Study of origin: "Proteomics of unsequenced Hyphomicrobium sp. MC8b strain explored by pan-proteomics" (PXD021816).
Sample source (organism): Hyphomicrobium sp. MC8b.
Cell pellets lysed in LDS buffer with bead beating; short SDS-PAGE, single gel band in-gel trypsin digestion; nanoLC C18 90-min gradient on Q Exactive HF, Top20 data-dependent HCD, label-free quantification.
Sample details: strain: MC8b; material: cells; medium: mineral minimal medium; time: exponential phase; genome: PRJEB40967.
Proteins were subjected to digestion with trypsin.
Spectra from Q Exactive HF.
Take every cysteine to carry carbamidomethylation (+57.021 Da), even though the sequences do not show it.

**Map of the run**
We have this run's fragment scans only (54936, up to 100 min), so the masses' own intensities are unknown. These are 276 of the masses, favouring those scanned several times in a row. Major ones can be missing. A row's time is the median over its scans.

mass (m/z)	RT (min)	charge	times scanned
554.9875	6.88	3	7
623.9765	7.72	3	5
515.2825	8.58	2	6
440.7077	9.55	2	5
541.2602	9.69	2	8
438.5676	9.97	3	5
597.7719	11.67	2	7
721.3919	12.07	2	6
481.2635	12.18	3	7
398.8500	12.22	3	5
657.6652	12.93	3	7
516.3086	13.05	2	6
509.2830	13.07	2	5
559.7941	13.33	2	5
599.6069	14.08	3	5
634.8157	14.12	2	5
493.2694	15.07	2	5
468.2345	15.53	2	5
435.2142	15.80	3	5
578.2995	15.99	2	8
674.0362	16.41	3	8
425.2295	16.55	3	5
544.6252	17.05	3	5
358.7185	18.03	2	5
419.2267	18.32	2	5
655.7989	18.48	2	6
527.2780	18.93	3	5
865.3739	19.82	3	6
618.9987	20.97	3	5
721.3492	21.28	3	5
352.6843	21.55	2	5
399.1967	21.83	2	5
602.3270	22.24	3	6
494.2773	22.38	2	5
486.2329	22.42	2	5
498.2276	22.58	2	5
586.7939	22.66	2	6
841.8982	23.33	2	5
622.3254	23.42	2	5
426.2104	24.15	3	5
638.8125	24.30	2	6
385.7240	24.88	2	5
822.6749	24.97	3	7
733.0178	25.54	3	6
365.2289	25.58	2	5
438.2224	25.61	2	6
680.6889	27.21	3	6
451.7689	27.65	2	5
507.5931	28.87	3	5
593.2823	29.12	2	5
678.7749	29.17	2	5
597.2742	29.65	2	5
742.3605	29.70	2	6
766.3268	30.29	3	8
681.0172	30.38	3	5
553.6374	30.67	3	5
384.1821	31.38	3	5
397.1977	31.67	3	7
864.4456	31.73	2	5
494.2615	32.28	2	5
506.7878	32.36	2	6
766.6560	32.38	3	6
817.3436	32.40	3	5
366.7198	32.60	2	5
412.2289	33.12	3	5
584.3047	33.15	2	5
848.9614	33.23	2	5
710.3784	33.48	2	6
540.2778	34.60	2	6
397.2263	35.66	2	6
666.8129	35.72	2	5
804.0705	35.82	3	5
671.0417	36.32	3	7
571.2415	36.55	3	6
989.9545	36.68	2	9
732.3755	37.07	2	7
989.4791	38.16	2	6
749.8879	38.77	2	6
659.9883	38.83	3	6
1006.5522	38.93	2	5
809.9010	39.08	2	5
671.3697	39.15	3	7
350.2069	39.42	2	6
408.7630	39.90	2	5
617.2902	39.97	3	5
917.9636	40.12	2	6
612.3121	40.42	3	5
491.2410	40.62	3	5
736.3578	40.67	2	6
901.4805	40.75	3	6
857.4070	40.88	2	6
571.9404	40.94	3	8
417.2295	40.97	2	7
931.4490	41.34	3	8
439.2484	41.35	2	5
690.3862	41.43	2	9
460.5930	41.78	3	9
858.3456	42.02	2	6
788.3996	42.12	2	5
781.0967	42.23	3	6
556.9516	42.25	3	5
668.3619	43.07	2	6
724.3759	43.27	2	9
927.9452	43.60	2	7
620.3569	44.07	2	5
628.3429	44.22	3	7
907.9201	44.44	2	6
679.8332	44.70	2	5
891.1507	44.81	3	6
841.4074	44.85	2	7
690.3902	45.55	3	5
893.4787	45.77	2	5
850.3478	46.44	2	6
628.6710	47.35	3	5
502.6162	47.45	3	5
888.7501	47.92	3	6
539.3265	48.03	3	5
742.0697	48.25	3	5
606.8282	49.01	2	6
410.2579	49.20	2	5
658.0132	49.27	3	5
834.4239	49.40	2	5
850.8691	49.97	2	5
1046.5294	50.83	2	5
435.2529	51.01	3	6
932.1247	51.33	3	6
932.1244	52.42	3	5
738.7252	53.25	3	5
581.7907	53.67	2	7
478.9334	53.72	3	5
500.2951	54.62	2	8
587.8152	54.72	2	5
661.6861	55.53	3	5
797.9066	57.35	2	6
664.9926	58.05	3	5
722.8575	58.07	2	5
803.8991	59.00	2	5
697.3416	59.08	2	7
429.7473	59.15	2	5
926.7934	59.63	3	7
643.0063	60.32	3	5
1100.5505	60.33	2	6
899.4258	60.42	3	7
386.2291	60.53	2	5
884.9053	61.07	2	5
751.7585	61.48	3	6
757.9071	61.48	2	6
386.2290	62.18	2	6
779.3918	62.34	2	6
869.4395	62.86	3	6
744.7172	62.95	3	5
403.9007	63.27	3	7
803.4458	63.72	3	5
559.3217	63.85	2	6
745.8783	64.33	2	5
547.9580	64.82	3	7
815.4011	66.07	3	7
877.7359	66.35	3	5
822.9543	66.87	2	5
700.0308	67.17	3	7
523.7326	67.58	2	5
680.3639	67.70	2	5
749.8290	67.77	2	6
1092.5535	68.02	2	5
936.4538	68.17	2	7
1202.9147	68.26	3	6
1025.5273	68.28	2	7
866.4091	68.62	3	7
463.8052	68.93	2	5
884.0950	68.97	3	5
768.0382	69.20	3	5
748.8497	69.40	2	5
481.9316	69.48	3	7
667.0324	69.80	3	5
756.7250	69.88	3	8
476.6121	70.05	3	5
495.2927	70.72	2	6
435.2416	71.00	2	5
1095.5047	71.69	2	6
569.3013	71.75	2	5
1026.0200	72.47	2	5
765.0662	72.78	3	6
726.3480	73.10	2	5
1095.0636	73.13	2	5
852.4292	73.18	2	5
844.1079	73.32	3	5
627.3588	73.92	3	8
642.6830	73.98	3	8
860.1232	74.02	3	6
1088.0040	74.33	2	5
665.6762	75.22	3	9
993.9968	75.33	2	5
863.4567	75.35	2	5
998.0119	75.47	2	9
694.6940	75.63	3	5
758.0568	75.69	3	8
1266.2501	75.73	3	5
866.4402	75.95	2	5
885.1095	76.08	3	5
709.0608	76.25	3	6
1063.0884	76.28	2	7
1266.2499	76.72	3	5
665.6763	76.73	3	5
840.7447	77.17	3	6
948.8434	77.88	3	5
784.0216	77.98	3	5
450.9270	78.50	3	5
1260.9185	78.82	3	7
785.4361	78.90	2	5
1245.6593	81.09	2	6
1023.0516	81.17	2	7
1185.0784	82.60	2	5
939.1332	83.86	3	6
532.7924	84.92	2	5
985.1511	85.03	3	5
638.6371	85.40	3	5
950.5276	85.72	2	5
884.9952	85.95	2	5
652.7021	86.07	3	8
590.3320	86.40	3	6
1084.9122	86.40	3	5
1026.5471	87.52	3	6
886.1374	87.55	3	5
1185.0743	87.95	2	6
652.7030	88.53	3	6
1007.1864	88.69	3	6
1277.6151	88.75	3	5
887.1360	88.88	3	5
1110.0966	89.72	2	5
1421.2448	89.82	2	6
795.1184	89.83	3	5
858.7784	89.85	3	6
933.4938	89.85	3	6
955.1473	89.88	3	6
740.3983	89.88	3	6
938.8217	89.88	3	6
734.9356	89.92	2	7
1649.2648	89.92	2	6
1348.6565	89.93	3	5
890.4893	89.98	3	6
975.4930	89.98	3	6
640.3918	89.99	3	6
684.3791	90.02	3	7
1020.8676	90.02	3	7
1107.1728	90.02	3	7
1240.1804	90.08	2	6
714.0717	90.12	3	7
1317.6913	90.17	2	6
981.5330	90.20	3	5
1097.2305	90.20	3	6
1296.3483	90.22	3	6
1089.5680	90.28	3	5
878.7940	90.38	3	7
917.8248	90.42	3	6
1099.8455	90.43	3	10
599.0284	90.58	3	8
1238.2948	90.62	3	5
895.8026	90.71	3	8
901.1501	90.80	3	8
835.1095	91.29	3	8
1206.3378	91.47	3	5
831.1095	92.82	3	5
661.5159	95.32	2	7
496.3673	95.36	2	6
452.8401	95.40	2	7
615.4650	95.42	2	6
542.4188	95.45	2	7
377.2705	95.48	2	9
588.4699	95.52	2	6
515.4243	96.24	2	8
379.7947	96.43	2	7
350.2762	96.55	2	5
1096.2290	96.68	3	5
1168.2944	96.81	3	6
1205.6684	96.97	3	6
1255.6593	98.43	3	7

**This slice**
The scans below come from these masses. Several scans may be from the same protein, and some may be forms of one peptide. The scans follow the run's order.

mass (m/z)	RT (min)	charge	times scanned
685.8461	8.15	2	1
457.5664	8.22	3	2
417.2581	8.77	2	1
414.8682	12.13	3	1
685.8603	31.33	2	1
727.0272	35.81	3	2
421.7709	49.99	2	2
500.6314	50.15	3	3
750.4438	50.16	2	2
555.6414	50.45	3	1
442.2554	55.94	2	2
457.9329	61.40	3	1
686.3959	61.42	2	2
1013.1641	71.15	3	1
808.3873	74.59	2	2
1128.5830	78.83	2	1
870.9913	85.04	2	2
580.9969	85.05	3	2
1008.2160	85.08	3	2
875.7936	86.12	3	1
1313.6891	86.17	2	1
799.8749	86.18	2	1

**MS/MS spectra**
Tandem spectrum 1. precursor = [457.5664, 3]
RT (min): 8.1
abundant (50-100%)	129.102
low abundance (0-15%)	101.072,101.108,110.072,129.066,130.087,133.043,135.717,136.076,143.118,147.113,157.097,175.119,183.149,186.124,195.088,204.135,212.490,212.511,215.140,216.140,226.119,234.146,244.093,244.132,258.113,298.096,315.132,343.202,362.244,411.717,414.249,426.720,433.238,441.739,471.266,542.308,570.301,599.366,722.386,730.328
Peaks accounted for: y1 +K (147.113); y2 +G (204.135); y5 +GAT (433.238); y6 +H (570.301); y7 +C (730.328); y1-H2O (129.102); y1-NH3 (130.087); y2-H2O (186.124); a1 (101.108); immonium H (110.072); immonium C(cam) (133.043)
Candidate sequences:
- KVGADAVCHGATGK (90%)

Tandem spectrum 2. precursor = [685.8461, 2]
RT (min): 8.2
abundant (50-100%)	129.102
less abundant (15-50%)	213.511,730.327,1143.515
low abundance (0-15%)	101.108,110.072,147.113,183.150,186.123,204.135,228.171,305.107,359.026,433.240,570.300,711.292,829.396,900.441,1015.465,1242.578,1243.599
The same neutral mass as scan 1, in a different charge state and at about the same time. Shared peaks include scan 1's y1, y2, y5, y6 and y7.
Peaks accounted for: y1 +K (147.113); y2 +G (204.135); y5 +GAT (433.240); y6 +H (570.300); y7 +C (730.327); y8 +V (829.396); y9 +A (900.441); y10 +D (1015.465); y12 +GA (1143.515); y13 +V (1242.578); b2 +KV (228.171); y1-H2O (129.102); y2-H2O (186.123); a1 (101.108); immonium H (110.072)
Candidate sequences:
- KVGADAVCHGATGK (99%)

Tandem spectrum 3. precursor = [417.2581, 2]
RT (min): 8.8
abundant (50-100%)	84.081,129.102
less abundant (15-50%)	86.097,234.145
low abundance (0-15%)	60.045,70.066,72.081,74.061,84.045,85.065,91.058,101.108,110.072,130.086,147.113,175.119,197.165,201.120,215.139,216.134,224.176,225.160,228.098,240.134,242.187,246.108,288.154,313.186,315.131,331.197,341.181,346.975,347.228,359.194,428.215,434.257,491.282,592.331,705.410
Peaks accounted for: y1 +K (147.113); y2 +S (234.145); y3 +I (347.228); y4 +S (434.257); y5 +G (491.282); y6 +T (592.331); y7 +L (705.410); b2 +KL (242.187); y1-H2O (129.102); y1-NH3 (130.086); y2-H2O (216.134); y6-NH3²⁺ (288.154); b2-H2O (224.176); b2-NH3 (225.160); a1 (101.108); int. TGS-H2O (228.098); int. TGS (246.108); int. LTGS (359.194); immonium S (60.045); immonium T (74.061); immonium K-NH3 (84.081); immonium L/I (86.097)
Candidate sequences:
- KLTGSISK (99%)

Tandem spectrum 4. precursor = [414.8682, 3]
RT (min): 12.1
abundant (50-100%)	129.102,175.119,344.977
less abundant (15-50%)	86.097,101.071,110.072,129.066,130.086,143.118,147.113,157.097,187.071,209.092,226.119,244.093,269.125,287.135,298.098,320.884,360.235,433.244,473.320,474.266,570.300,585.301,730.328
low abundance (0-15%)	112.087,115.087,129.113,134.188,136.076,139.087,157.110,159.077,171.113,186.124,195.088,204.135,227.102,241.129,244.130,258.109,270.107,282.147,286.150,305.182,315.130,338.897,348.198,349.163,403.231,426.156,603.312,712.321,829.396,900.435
Relative to scan 1, this peptide measures about 128.09 Da lighter. The peaks in common include scan 1's y1, y2, y5, y6 and y7.
Peaks accounted for: y1 +K (147.113); y2 +G (204.135); y3 +T (305.182); y5 +GA (433.244); y6 +H (570.300); y7 +C (730.328); y8 +V (829.396); y9 +A (900.435); b2 +VG (157.097); y1-NH3 (130.086); y2-H2O (186.124); y7-H2O (712.321); b2-H2O (139.087); a2 (129.102); int. GAD (244.093); int. ADA (258.109); int. GATG (287.135); int. GADA (315.130); int. CHGA (426.156); immonium H (110.072)
Candidate sequences:
- VGADAVCHGATGK (99%)

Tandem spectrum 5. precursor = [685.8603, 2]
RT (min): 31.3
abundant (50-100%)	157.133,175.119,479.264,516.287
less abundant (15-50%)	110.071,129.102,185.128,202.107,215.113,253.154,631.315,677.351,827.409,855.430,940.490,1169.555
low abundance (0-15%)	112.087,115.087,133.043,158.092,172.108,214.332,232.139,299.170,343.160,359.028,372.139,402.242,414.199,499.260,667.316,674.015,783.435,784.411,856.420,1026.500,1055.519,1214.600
Peaks accounted for: y1 +R (175.119); y2 +G (232.139); y4 +GI (402.242); y5 +N (516.287); y6 +D (631.315); y9²⁺ +LGR (479.264); b2 +AL (185.128); b3 +N (299.170); b4 +D (414.199); b8 (855.430); b10 +NG (1026.500); y1-NH3 (158.092); y2-NH3 (215.113); y5-NH3 (499.260); y8-NH3 (827.409); y9-NH3 (940.490); y10-NH3 (1055.519); y11-NH3 (1169.555); a2 (157.133); parent-NH3²⁺ (677.351); int. LND (343.160); immonium R-NH3 (112.087)
Candidate sequences:
- ALNDLGRDNGIGR (99%)

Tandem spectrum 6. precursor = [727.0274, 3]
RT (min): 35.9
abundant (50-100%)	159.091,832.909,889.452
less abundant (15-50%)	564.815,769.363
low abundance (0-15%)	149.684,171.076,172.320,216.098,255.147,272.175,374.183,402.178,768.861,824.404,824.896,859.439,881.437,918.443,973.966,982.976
Peaks accounted for: y8 (859.439); y10²⁺ +RI (564.815); y15²⁺ (832.909); y16²⁺ +L (889.452); b3 +SGA (216.098); b4 +W (402.178); y15-NH3²⁺ (824.404); a4 (374.183); immonium W (159.091)
Candidate sequences:
- SGAWLSYNGDRIGQGRENAK (90%)

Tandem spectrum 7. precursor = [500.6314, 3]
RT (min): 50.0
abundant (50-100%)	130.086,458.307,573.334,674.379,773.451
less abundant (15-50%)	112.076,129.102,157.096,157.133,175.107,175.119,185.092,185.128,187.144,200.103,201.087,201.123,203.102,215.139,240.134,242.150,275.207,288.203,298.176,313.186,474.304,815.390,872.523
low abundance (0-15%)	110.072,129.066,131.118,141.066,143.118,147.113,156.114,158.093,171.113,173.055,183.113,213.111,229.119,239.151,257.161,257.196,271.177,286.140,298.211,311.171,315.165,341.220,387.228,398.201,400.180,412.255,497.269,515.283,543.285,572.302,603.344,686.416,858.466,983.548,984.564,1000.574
Peaks accounted for: y1 +K (147.113); y2 +K (275.207); y4 +AQ (474.304); y5 +E (603.344); y6 +A (674.379); y7 +V (773.451); y8 +V (872.523); y9 +Q (1000.574); b2 +TT (203.102); b4 +LA (387.228); y1-H2O (129.102); y1-NH3 (130.086); y2-H2O (257.196); y9-NH3 (983.548); b2-H2O (185.092); b3-H2O (298.176); a2 (175.107); int. LAL (298.211); int. ALQ (313.186); int. LQV (341.220); int. AEAQ (400.180); int. ALQV (412.255)
Candidate sequences:
- TTLALQVVAEAQKK (99%)

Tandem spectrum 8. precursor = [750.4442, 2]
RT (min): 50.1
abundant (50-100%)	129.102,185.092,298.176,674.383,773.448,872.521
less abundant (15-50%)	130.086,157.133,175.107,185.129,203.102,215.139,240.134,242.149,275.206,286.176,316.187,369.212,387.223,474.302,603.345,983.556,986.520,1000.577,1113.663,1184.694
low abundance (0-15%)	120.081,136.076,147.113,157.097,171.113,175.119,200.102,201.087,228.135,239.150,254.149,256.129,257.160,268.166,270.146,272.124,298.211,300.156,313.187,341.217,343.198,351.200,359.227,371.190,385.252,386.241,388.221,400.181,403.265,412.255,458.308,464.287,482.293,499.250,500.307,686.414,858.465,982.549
Same neutral mass as scan 7, in a different charge state and at about the same time. Shared peaks include scan 7's y1, y2, y4, y5, y6, y7, y8 and y9.
Peaks accounted for: y1 +K (147.113); y2 +K (275.206); y3 +Q (403.265); y4 +A (474.302); y5 +E (603.345); y6 +A (674.383); y7 +V (773.448); y8 +V (872.521); y9 +Q (1000.577); y10 +L (1113.663); y11 +A (1184.694); b2 +TT (203.102); b3 +L (316.187); b4 +A (387.223); b5 +L (500.307); y1-H2O (129.102); y1-NH3 (130.086); y3-H2O (385.252); y3-NH3 (386.241); y9-NH3 (983.556); b2-H2O (185.092); b3-H2O (298.176); b4-H2O (369.212); b5-H2O (482.293); a2 (175.107); a4 (359.227); int. LA-CO (157.133); int. VA (171.113); int. LA (185.129); int. AQ (200.102); int. AE (201.087); int. TL (215.139); int. QV (228.135); int. LQ (242.149); int. QK (257.160); int. TLA-H2O (268.166); int. AEA (272.124); int. TLA (286.176); int. LAL (298.211); int. VAE (300.156); int. ALQ (313.187); int. LQV (341.217); int. VAEA (371.190); int. AEAQ (400.181); int. ALQV (412.255)
Candidate sequences:
- TTLALQVVAEAQKK (99%)

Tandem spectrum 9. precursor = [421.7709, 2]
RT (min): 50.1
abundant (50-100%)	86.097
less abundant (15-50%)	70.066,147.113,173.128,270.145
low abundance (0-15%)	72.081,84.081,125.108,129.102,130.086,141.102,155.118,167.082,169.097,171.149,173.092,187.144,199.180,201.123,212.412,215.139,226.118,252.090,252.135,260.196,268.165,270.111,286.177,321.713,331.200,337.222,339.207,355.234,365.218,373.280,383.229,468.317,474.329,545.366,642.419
Peaks accounted for: y1 +K (147.113); y2 +L (260.196); y3 +L (373.280); y4 +T (474.329); y5 +A (545.366); y6 +P (642.419); y6²⁺ (321.713); b2 +LS (201.123); y1-H2O (129.102); y1-NH3 (130.086); a2 (173.128); int. PA-CO (141.102); int. PA (169.097); int. AT (173.092); int. TL-CO (187.144); int. TL (215.139); int. PAT-H2O (252.135); int. ATL-H2O (268.165); int. PAT (270.145); int. ATL (286.177); int. PATL (383.229); immonium P (70.066); immonium K-NH3 (84.081); immonium L/I (86.097)
Candidate sequences:
- LSPATLLK (99%)

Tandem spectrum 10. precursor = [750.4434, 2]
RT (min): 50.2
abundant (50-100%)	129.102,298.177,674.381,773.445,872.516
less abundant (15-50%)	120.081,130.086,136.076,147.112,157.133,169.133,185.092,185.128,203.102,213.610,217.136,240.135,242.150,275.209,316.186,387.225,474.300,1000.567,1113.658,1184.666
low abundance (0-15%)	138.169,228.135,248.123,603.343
The same neutral mass as scan 7, in a different charge state and at about the same time. The peaks in common include scan 7's y1, y2, y4, y5, y6, y7, y8 and y9.
Peaks accounted for: y1 +K (147.112); y2 +K (275.209); y4 +AQ (474.300); y5 +E (603.343); y6 +A (674.381); y7 +V (773.445); y8 +V (872.516); y9 +Q (1000.567); y10 +L (1113.658); b2 +TT (203.102); b3 +L (316.186); b4 +A (387.225); y1-H2O (129.102); y1-NH3 (130.086); b2-H2O (185.092); b3-H2O (298.177); int. LA-CO (157.133); int. LA (185.128); int. QV (228.135); int. LQ (242.150)
Candidate sequences:
- TTLALQVVAEAQKK (99%)

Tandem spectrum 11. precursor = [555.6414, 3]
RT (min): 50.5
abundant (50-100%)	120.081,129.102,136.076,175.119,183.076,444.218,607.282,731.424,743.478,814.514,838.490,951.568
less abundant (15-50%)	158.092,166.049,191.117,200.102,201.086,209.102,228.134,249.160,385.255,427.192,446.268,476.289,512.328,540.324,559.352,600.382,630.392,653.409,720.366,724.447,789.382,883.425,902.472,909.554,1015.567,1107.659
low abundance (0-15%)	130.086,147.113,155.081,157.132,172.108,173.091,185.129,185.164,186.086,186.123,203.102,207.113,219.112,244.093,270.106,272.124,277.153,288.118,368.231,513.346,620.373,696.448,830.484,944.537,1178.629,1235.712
Peaks accounted for: y1 +R (175.119); y4 +SAL (446.268); y5 +L (559.352); y6 +A (630.392); y7 +L (743.478); y8 +A (814.514); y9 +H (951.568); y9²⁺ (476.289); y11 +GV (1107.659); y13 +GA (1235.712); b2 +AQ (200.102); y1-NH3 (158.092); b2-NH3 (183.076); a2 (172.108); int. GAG (186.086); int. AGV (228.134); int. TEG-H2O (270.106); int. TEG (288.118)
Candidate sequences:
- AQTEGAGVHALALSALR (99%)

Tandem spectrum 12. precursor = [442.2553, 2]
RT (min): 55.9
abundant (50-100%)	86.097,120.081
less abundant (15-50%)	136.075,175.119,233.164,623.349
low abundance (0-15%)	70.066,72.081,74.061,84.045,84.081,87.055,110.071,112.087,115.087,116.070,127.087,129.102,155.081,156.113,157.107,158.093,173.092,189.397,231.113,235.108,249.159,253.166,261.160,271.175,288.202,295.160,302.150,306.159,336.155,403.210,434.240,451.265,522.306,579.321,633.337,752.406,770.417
Peaks accounted for: y1 +R (175.119); y2 +L (288.202); y3 +Y (451.265); y4 +A (522.306); y5 +T (623.349); y6 +F (770.417); b2 +LF (261.160); y1-H2O (157.107); y1-NH3 (158.093); y2-NH3 (271.175); y3-NH3 (434.240); y6-H2O (752.406); a2 (233.164); int. TA-H2O (155.081); int. TA (173.092); int. AY (235.108); int. TAY (336.155); immonium T (74.061); immonium L/I (86.097); immonium R-NH3 (112.087); immonium F (120.081); immonium Y (136.075)
Candidate sequences:
- LFTAYLR (99%)

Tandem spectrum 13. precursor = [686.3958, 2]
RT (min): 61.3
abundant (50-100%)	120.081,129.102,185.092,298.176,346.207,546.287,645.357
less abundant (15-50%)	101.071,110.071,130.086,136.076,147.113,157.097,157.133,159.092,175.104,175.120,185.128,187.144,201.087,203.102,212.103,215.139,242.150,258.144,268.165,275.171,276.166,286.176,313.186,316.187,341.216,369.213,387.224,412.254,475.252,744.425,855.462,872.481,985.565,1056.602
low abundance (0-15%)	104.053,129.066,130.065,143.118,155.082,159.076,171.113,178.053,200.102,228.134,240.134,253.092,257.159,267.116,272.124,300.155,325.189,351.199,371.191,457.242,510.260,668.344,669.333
Relative to scan 10, the neutral mass is about 128.10 Da lighter. Recurring here: scan 10's b2, b3, b4 and y1. Shifted by that mass: scan 10's y4 to 346.207 (y3 here), y5 to 475.252 (y4 here), y6 to 546.287 (y5 here), y7 to 645.357 (y6 here), y8 to 744.425 (y7 here).
Peaks accounted for: y1 +K (147.113); y2 +Q (275.171); y3 +A (346.207); y4 +E (475.252); y5 +A (546.287); y6 +V (645.357); y7 +V (744.425); y8 +Q (872.481); y9 +L (985.565); y10 +A (1056.602); b2 +TT (203.102); b3 +L (316.187); b4 +A (387.224); y1-H2O (129.102); y1-NH3 (130.086); y2-H2O (257.159); y2-NH3 (258.144); y4-H2O (457.242); y8-NH3 (855.462); b2-H2O (185.092); b3-H2O (298.176); b4-H2O (369.213); int. VA-CO (143.118); int. LA-CO (157.133); int. VA (171.113); int. LA (185.128); int. TL-CO (187.144); int. AQ (200.102); int. AE (201.087); int. TL (215.139); int. QV (228.134); int. LQ (242.150); int. TLA-H2O (268.165); int. AEA (272.124); int. TLA (286.176); int. VAE (300.155); int. ALQ (313.186); int. LQV (341.216); int. VAEA (371.191); int. ALQV (412.254); immonium Q (101.071)
Candidate sequences:
- TTLALQVVAEAQK (99%)

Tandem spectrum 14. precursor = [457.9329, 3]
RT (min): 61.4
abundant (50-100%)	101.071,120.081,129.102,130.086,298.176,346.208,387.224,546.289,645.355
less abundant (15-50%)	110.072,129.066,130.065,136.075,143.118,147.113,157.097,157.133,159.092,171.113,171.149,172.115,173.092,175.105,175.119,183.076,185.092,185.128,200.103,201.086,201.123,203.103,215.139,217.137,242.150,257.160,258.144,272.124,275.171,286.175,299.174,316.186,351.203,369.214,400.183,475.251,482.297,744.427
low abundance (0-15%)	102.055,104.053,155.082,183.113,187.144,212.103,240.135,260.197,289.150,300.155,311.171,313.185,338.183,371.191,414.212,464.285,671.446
Same neutral mass as scan 13, at another charge and at about the same time. Recurring here: scan 13's b4, y1, y2, y3, y4, y5, y6 and y7.
Peaks accounted for: y1 +K (147.113); y2 +Q (275.171); y3 +A (346.208); y4 +E (475.251); y5 +A (546.289); y6 +V (645.355); y7 +V (744.427); b2 +TT (203.103); b3 +L (316.186); b4 +A (387.224); y1-H2O (129.102); y1-NH3 (130.086); y2-H2O (257.160); y2-NH3 (258.144); b2-H2O (185.092); b3-H2O (298.176); b4-H2O (369.214); b5-H2O (482.297); a2 (175.105); int. AEA (272.124); int. TLA (286.175); int. VAE (300.155); int. ALQ (313.185); int. VAEA (371.191); int. AEAQ (400.183); immonium Q (101.071); immonium E (102.055)
Candidate sequences:
- TTLALQVVAEAQK (99%)

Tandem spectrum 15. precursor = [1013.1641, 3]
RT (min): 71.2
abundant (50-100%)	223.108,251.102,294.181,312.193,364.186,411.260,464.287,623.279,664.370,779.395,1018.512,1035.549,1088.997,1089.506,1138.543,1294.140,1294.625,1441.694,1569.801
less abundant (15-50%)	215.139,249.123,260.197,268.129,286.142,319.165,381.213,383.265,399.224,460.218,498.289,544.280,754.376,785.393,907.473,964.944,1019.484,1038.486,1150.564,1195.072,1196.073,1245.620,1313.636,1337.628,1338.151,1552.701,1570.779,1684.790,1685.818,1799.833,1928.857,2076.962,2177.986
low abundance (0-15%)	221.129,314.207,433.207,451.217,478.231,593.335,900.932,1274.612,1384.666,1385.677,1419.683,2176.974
Peaks accounted for: y2 +IK (260.197); y4 +GF (464.287); y5 +E (593.335); y6 +A (664.370); y7 +D (779.395); y8 +K (907.473); y9 +Q (1035.549); y10 +D (1150.564); y11 +Y (1313.636); y12 +A (1384.666); y13 +G (1441.694); y14 +K (1569.801); y14²⁺ (785.393); y15 +D (1684.790); y16 +D (1799.833); y17 +E (1928.857); y17²⁺ (964.944); y18²⁺ +F (1038.486); y19 +T (2176.974); y19²⁺ (1088.997); y20²⁺ +V (1138.543); y21²⁺ +L (1195.072); y22²⁺ +T (1245.620); y23²⁺ +P (1294.140); y24²⁺ +S (1337.628); b3 +SLY (364.186); b4 +S (451.217); y9-NH3 (1018.512); b4-H2O (433.207); int. TL (215.139); int. TF-CO (221.129); int. YS-CO (223.108); int. TF (249.123); int. YS (251.102); int. SPT-H2O (268.129); int. SPT (286.142); int. PTL-H2O (294.181); int. PTL (312.193); int. TLV (314.207); int. SPTL (399.224); int. PTLV (411.260); y19²⁺ iso1 (1089.506); y12 iso1 (1385.677); y19 iso1 (2177.986)
Candidate sequences:
- SLYSPTLVTFEDDKGAYDQKDAEGFIK (98%)

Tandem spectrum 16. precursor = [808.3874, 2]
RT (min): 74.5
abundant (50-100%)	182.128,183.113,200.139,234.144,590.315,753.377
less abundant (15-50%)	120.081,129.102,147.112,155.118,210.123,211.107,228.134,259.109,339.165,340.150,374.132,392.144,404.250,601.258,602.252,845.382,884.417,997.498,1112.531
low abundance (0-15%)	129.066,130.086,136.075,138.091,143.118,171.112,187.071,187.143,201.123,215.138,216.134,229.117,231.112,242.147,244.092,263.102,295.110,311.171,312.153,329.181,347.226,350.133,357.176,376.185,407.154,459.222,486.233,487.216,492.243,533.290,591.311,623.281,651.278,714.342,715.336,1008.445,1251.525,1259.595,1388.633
Peaks accounted for: y1 +K (147.112); y2 +S (234.144); y3 +I (347.226); y4 +G (404.250); y5 +E (533.290); y6 +G (590.315); y7 +Y (753.377); y8 +M (884.417); y9 +I (997.498); y10 +D (1112.531); y11 +F (1259.595); y12 +E (1388.633); b2 +QV (228.134); b3 +E (357.176); y1-H2O (129.102); y1-NH3 (130.086); y2-H2O (216.134); b2-H2O (210.123); b2-NH3 (211.107); b3-H2O (339.165); b3-NH3 (340.150); b4-H2O (486.233); b4-NH3 (487.216); b5-H2O (601.258); b5-NH3 (602.252); b6-H2O (714.342); b6-NH3 (715.336); b7-H2O (845.382); b8-H2O (1008.445); b11-H2O (1251.525); a2 (200.139); a3 (329.181); int. GI-CO (143.118); int. GI (171.112); int. IS-H2O (183.113); int. GE (187.071); int. IS (201.123); int. VE (229.117); int. GEG (244.092); int. FD (263.102); int. MY (295.110); int. YGE (350.133); int. EFD-H2O (374.132); int. VEF (376.185); int. EFD (392.144); int. YGEG (407.154); immonium F (120.081); immonium Y (136.075)
Candidate sequences:
- QVEFDIMYGEGISK (99%)

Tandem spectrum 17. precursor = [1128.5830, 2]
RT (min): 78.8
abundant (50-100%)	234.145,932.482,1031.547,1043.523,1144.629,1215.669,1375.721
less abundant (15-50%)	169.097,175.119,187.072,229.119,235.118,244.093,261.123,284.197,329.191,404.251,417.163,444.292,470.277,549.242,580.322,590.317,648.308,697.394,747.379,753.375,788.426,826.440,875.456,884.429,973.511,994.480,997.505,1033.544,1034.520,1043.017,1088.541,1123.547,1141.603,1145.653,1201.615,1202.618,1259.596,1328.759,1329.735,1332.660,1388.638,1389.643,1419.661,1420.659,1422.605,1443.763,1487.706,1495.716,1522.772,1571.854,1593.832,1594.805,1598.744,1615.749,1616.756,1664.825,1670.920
Peaks accounted for: y2 +SK (234.145); y4 +GI (404.251); y6 +GE (590.317); y7 +Y (753.375); y8 +M (884.429); y9 +I (997.505); y11 +FD (1259.596); y12 +E (1388.638); y13 +V (1487.706); y14 +Q (1615.749); y17²⁺ +PFK (994.480); y18²⁺ +P (1043.017); y14-NH3 (1598.744); y18-NH3²⁺ (1034.520); int. GEG (244.093); int. PPFK (470.277); y18²⁺ iso1 (1043.523); y12 iso1 (1389.643); y14 iso1 (1616.756)
Candidate sequences:
- VAPPFKQVEFDIMYGEGISK via the M+1 peak (99%)

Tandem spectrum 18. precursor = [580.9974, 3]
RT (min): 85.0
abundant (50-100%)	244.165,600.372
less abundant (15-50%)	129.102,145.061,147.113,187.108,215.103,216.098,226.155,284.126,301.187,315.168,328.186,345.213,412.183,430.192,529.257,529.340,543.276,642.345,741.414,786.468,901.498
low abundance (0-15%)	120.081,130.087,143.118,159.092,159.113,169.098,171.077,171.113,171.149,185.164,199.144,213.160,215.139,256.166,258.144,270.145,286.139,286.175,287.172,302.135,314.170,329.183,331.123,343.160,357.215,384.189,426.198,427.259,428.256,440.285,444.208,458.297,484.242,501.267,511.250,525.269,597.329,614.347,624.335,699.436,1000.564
Peaks accounted for: y1 +K (147.113); y2 +P (244.165); y3 +T (345.213); y4 +L (458.297); y5 +A (529.340); y6 +A (600.372); y7 +V (699.436); y8 +S (786.468); y9 +D (901.498); y10 +V (1000.564); b2 +SG (145.061); b3 +A (216.098); b4 +V (315.168); b5 +D (430.192); b6 +V (529.257); b7 +L (642.345); b8 +V (741.414); y1-H2O (129.102); y1-NH3 (130.087); y2-H2O (226.155); y3-NH3 (328.186); y4-H2O (440.285); y5-H2O²⁺ (256.166); b5-H2O (412.183); b6-H2O (511.250); b7-H2O (624.335); a4 (287.172); a6 (501.267); a7 (614.347); int. AV-CO (143.118); int. SV-CO (159.113); int. SV-H2O (169.098); int. AV (171.113); int. VV-CO (171.149); int. VL-CO (185.164); int. SV (187.108); int. VV (199.144); int. VL (213.160); int. VD (215.103); int. LT (215.139); int. SVA (258.144); int. VDS-H2O (284.126); int. AVD (286.139); int. ALT (286.175); int. VDS (302.135); int. VDV (314.170); int. SVAA (329.183); int. GAVD (343.160); int. AALT (357.215)
Candidate sequences:
- SGAVDVLVVDSVAALTPK (99%)

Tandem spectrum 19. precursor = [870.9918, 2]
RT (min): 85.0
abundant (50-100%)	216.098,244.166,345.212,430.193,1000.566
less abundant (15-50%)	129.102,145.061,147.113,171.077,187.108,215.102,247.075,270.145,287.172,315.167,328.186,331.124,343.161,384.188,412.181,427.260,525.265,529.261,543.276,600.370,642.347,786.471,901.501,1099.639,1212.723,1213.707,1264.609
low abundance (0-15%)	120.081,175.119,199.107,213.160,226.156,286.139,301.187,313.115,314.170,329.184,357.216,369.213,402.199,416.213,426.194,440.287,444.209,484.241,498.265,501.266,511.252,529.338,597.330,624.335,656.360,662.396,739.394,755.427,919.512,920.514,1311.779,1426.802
The same neutral mass as scan 18, at another charge and at about the same time. Recurring here: that scan's y1, y2, y3, y5, y6, y8, y9 and y10.
Peaks accounted for: y1 +K (147.113); y2 +P (244.166); y3 +T (345.212); y5 +AL (529.338); y6 +A (600.370); y8 +SV (786.471); y9 +D (901.501); y10 +V (1000.566); y11 +V (1099.639); y12 +L (1212.723); y13 +V (1311.779); y14 +D (1426.802); b2 +SG (145.061); b3 +A (216.098); b4 +V (315.167); b5 +D (430.193); b6 +V (529.261); b7 +L (642.347); y1-H2O (129.102); y2-H2O (226.156); y3-NH3 (328.186); y4-H2O (440.287); b5-H2O (412.181); b6-H2O (511.252); b7-H2O (624.335); a4 (287.172); a5 (402.199); a6 (501.266); int. SV (187.108); int. TP (199.107); int. VL (213.160); int. VD (215.102); int. AVD (286.139); int. VDV (314.170); int. SVAA (329.184); int. GAVD (343.161); int. AALT (357.216)
Candidate sequences:
- SGAVDVLVVDSVAALTPK (99%)

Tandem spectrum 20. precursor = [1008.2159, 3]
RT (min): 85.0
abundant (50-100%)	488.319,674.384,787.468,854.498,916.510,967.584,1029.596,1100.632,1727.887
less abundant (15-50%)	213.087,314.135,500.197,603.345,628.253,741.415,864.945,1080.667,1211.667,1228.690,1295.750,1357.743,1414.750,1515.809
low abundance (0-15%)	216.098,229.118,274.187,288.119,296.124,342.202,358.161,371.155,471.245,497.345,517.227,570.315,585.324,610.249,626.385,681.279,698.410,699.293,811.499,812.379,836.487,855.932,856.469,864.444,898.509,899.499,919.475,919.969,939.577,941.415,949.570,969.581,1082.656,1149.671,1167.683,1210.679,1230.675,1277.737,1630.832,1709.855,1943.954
Peaks accounted for: y2 +VR (274.187); y4 +TL (488.319); y5 +D (603.345); y6 +A (674.384); y7 +I (787.468); y8 +E (916.510); y9 +L (1029.596); y10 +A (1100.632); y11 +Q (1228.690); y12 +E (1357.743); y13 +G (1414.750); y14 +T (1515.809); y15 +D (1630.832); y16 +P (1727.887); y16²⁺ (864.444); b5 (497.345); b6 +E (626.385); b7 +D (741.415); b8 +L (854.498); b9 +L (967.584); b10 +I (1080.667); b12 +SQ (1295.750); y11-H2O (1210.679); y11-NH3 (1211.667); y16-NH3²⁺ (855.932); y17-H2O²⁺ (919.475); y17-NH3²⁺ (919.969); b8-H2O (836.487); b9-H2O (949.570); b12-H2O (1277.737); int. PD (213.087); int. SQ (216.098); int. VE (229.118); int. TGE (288.119); int. PDT-H2O (296.124); int. PDT (314.135); int. DLL (342.202); int. EDL (358.161); int. PDTG (371.155); int. EDLL (471.245); int. PDTGE (500.197); y16²⁺ iso1 (864.945)
Candidate sequences:
- LGVKVEDLLISQPDTGEQALEIADTLVR (99%)

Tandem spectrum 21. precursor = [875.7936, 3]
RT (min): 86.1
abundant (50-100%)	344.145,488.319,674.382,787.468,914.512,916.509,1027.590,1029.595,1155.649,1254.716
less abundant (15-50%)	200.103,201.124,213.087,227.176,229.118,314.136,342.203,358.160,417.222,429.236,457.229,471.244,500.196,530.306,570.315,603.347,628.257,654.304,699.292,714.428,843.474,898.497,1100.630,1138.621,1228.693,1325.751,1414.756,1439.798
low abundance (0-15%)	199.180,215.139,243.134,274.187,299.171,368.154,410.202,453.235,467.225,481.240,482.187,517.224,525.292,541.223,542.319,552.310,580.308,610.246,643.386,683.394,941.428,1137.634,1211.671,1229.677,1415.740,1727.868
Compared with scan 20, this peptide measures about 397.27 Da lighter. Shared peaks include that scan's y6, y7, y8, y9, y10, y11, y13 and y16. Moved by the same mass: scan 20's b6 to 229.118 (b2 here), b7 to 344.145 (b3 here), b8 to 457.229 (b4 here), b9 to 570.315 (b5 here), b10 to 683.394 (b6 here).
Peaks accounted for: y2 +VR (274.187); y4 +TL (488.319); y5 +D (603.347); y6 +A (674.382); y7 +I (787.468); y8 +E (916.509); y9 +L (1029.595); y10 +A (1100.630); y11 +Q (1228.693); y13 +GE (1414.756); y16 +PDT (1727.868); b2 +VE (229.118); b3 +D (344.145); b4 +L (457.229); b5 +L (570.315); b6 +I (683.394); b8 +SQ (898.497); y11-NH3 (1211.671); b5-H2O (552.310); a2 (201.124); a4 (429.236); a5 (542.319); int. LL-CO (199.180); int. QA (200.103); int. PD (213.087); int. TL (215.139); int. LL (227.176); int. LE (243.134); int. PDT (314.136); int. DLL (342.203); int. EDL (358.160); int. EDLL (471.244); int. PDTGE (500.196); int. PDTGEQ (628.257)
Candidate sequences:
- VEDLLISQPDTGEQALEIADTLVR (99%)

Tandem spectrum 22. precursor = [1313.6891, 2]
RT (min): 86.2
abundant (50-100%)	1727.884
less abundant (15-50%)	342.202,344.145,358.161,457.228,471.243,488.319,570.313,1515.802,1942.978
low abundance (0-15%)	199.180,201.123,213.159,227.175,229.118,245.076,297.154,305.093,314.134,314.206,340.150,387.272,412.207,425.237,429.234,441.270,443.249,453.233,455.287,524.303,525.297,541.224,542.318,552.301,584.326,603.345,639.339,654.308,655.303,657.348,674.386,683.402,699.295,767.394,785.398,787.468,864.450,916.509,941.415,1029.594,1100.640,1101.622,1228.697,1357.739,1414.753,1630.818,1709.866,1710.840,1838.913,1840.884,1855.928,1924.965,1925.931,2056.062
Peaks accounted for: y3 +LVR (387.272); y4 +T (488.319); y5 +D (603.345); y6 +A (674.386); y7 +I (787.468); y8 +E (916.509); y9 +L (1029.594); y10 +A (1100.640); y11 +Q (1228.697); y12 +E (1357.739); y13 +G (1414.753); y14 +T (1515.802); y15 +D (1630.818); y16 +P (1727.884); y16²⁺ (864.450); y17 +Q (1855.928); y18 +S (1942.978); y19 +I (2056.062); b2 +VE (229.118); b3 +D (344.145); b4 +L (457.228); b5 +L (570.313); b6 +I (683.402); b16 (1709.866); b17 +E (1838.913); y6-NH3 (657.348); y16-NH3 (1710.840); y18-H2O (1924.965); y18-NH3 (1925.931); b5-H2O (552.301); a2 (201.123); a4 (429.234); a5 (542.318); int. LL-CO (199.180); int. LV (213.159); int. LL (227.175); int. ED (245.076); int. PDT (314.134); int. LIS (314.206); int. EDL-H2O (340.150); int. DLL (342.202); int. EDL (358.161); int. DLLI (455.287); int. EDLL (471.243)
Candidate sequences:
- VEDLLISQPDTGEQALEIADTLVR via the M+1 peak (99%)

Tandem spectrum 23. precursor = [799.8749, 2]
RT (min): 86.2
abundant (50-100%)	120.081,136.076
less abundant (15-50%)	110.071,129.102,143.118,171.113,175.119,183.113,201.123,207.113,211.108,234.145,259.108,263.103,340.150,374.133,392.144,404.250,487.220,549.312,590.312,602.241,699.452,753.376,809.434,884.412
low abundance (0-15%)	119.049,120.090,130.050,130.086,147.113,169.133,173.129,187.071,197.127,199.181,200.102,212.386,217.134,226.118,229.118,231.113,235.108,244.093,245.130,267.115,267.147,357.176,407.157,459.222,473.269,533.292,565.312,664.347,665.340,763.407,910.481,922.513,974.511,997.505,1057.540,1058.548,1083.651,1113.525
Compared with scan 16, this peptide measures about 17.02 Da lighter. The peaks in common include that scan's y1, y2, y4, y5, y6, y7, y8 and y9. Shifted by that mass: scan 16's b2 to 211.108, b3 to 340.150.
Peaks accounted for: y1 +K (147.113); y2 +S (234.145); y4 +GI (404.250); y5 +E (533.292); y6 +G (590.312); y7 +Y (753.376); y8 +M (884.412); y9 +I (997.505); b2 +(-17.03)-QV (211.108); b3 +E (340.150); b4 +F (487.220); b5 +D (602.241); y1-H2O (129.102); y1-NH3 (130.086); a2 (183.113); a4 (459.222); int. GI-CO (143.118); int. GI (171.113); int. IS-CO (173.129); int. GE (187.071); int. IS (201.123); int. IM-CO (217.134); int. VE (229.118); int. FD-CO (235.108); int. GEG (244.093); int. IM (245.130); int. FD (263.103); int. GEGI (357.176); int. EFD-H2O (374.133); int. EFD (392.144); int. YGEG (407.157); immonium F (120.081); immonium Y (136.076)
Candidate sequences:
- (-17.03)-QVEFDIMYGEGISK (99%)

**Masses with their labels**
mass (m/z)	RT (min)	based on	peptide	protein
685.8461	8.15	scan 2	KVGADAVCHGATGK	argG
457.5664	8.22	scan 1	KVGADAVCHGATGK	argG
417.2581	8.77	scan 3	KLTGSISK	recA
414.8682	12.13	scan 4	VGADAVCHGATGK	argG
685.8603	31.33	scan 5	ALNDLGRDNGIGR	argG
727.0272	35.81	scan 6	SGAWLSYNGDRIGQGRENAK	recA
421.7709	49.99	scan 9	LSPATLLK	a variant or close relative of argG
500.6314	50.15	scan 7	TTLALQVVAEAQKK	recA
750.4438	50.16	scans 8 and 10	TTLALQVVAEAQKK	recA
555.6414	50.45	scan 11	AQTEGAGVHALALSALR	YcjX-like protein (A0A1I7NVD0)
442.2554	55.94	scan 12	LFTAYLR	YcjX-like protein (A0A1I7NVD0)
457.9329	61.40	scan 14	TTLALQVVAEAQK	recA
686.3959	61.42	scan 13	TTLALQVVAEAQK	recA
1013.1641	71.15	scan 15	SLYSPTLVTFEDDKGAYDQKDAEGFIK	argG (or a close relative)
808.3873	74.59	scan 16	QVEFDIMYGEGISK	recA
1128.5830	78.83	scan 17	VAPPFKQVEFDIMYGEGISK via the M+1 peak	recA
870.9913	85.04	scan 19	SGAVDVLVVDSVAALTPK	recA
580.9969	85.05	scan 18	SGAVDVLVVDSVAALTPK	recA
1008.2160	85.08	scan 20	LGVKVEDLLISQPDTGEQALEIADTLVR	a variant or close relative of recA
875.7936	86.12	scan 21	VEDLLISQPDTGEQALEIADTLVR	a variant or close relative of recA
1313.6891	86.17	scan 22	VEDLLISQPDTGEQALEIADTLVR via the M+1 peak	a variant or close relative of recA
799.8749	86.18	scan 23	(-17.03)-QVEFDIMYGEGISK	recA

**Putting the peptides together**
- Scans 1, 2, 4, 5, 9 and 15: 5 peptides of Argininosuccinate synthase (argG, N0BHP6, Hyphomicrobium denitrificans) or of its close relatives.
- Scans 3, 6, 7, 8, 10, 13, 14, 16, 17, 18, 19, 20, 21, 22 and 23: 9 peptides of Protein RecA (recA, A0A1I7N369, Hyphomicrobium facile) or of its close relatives.
- Scans 11 and 12: 2 peptides of YcjX-like protein (SAMN04488557_3721, A0A1I7NVD0, Hyphomicrobium facile). These scans cover residues 197-203 and 362-378 of its 482 residues.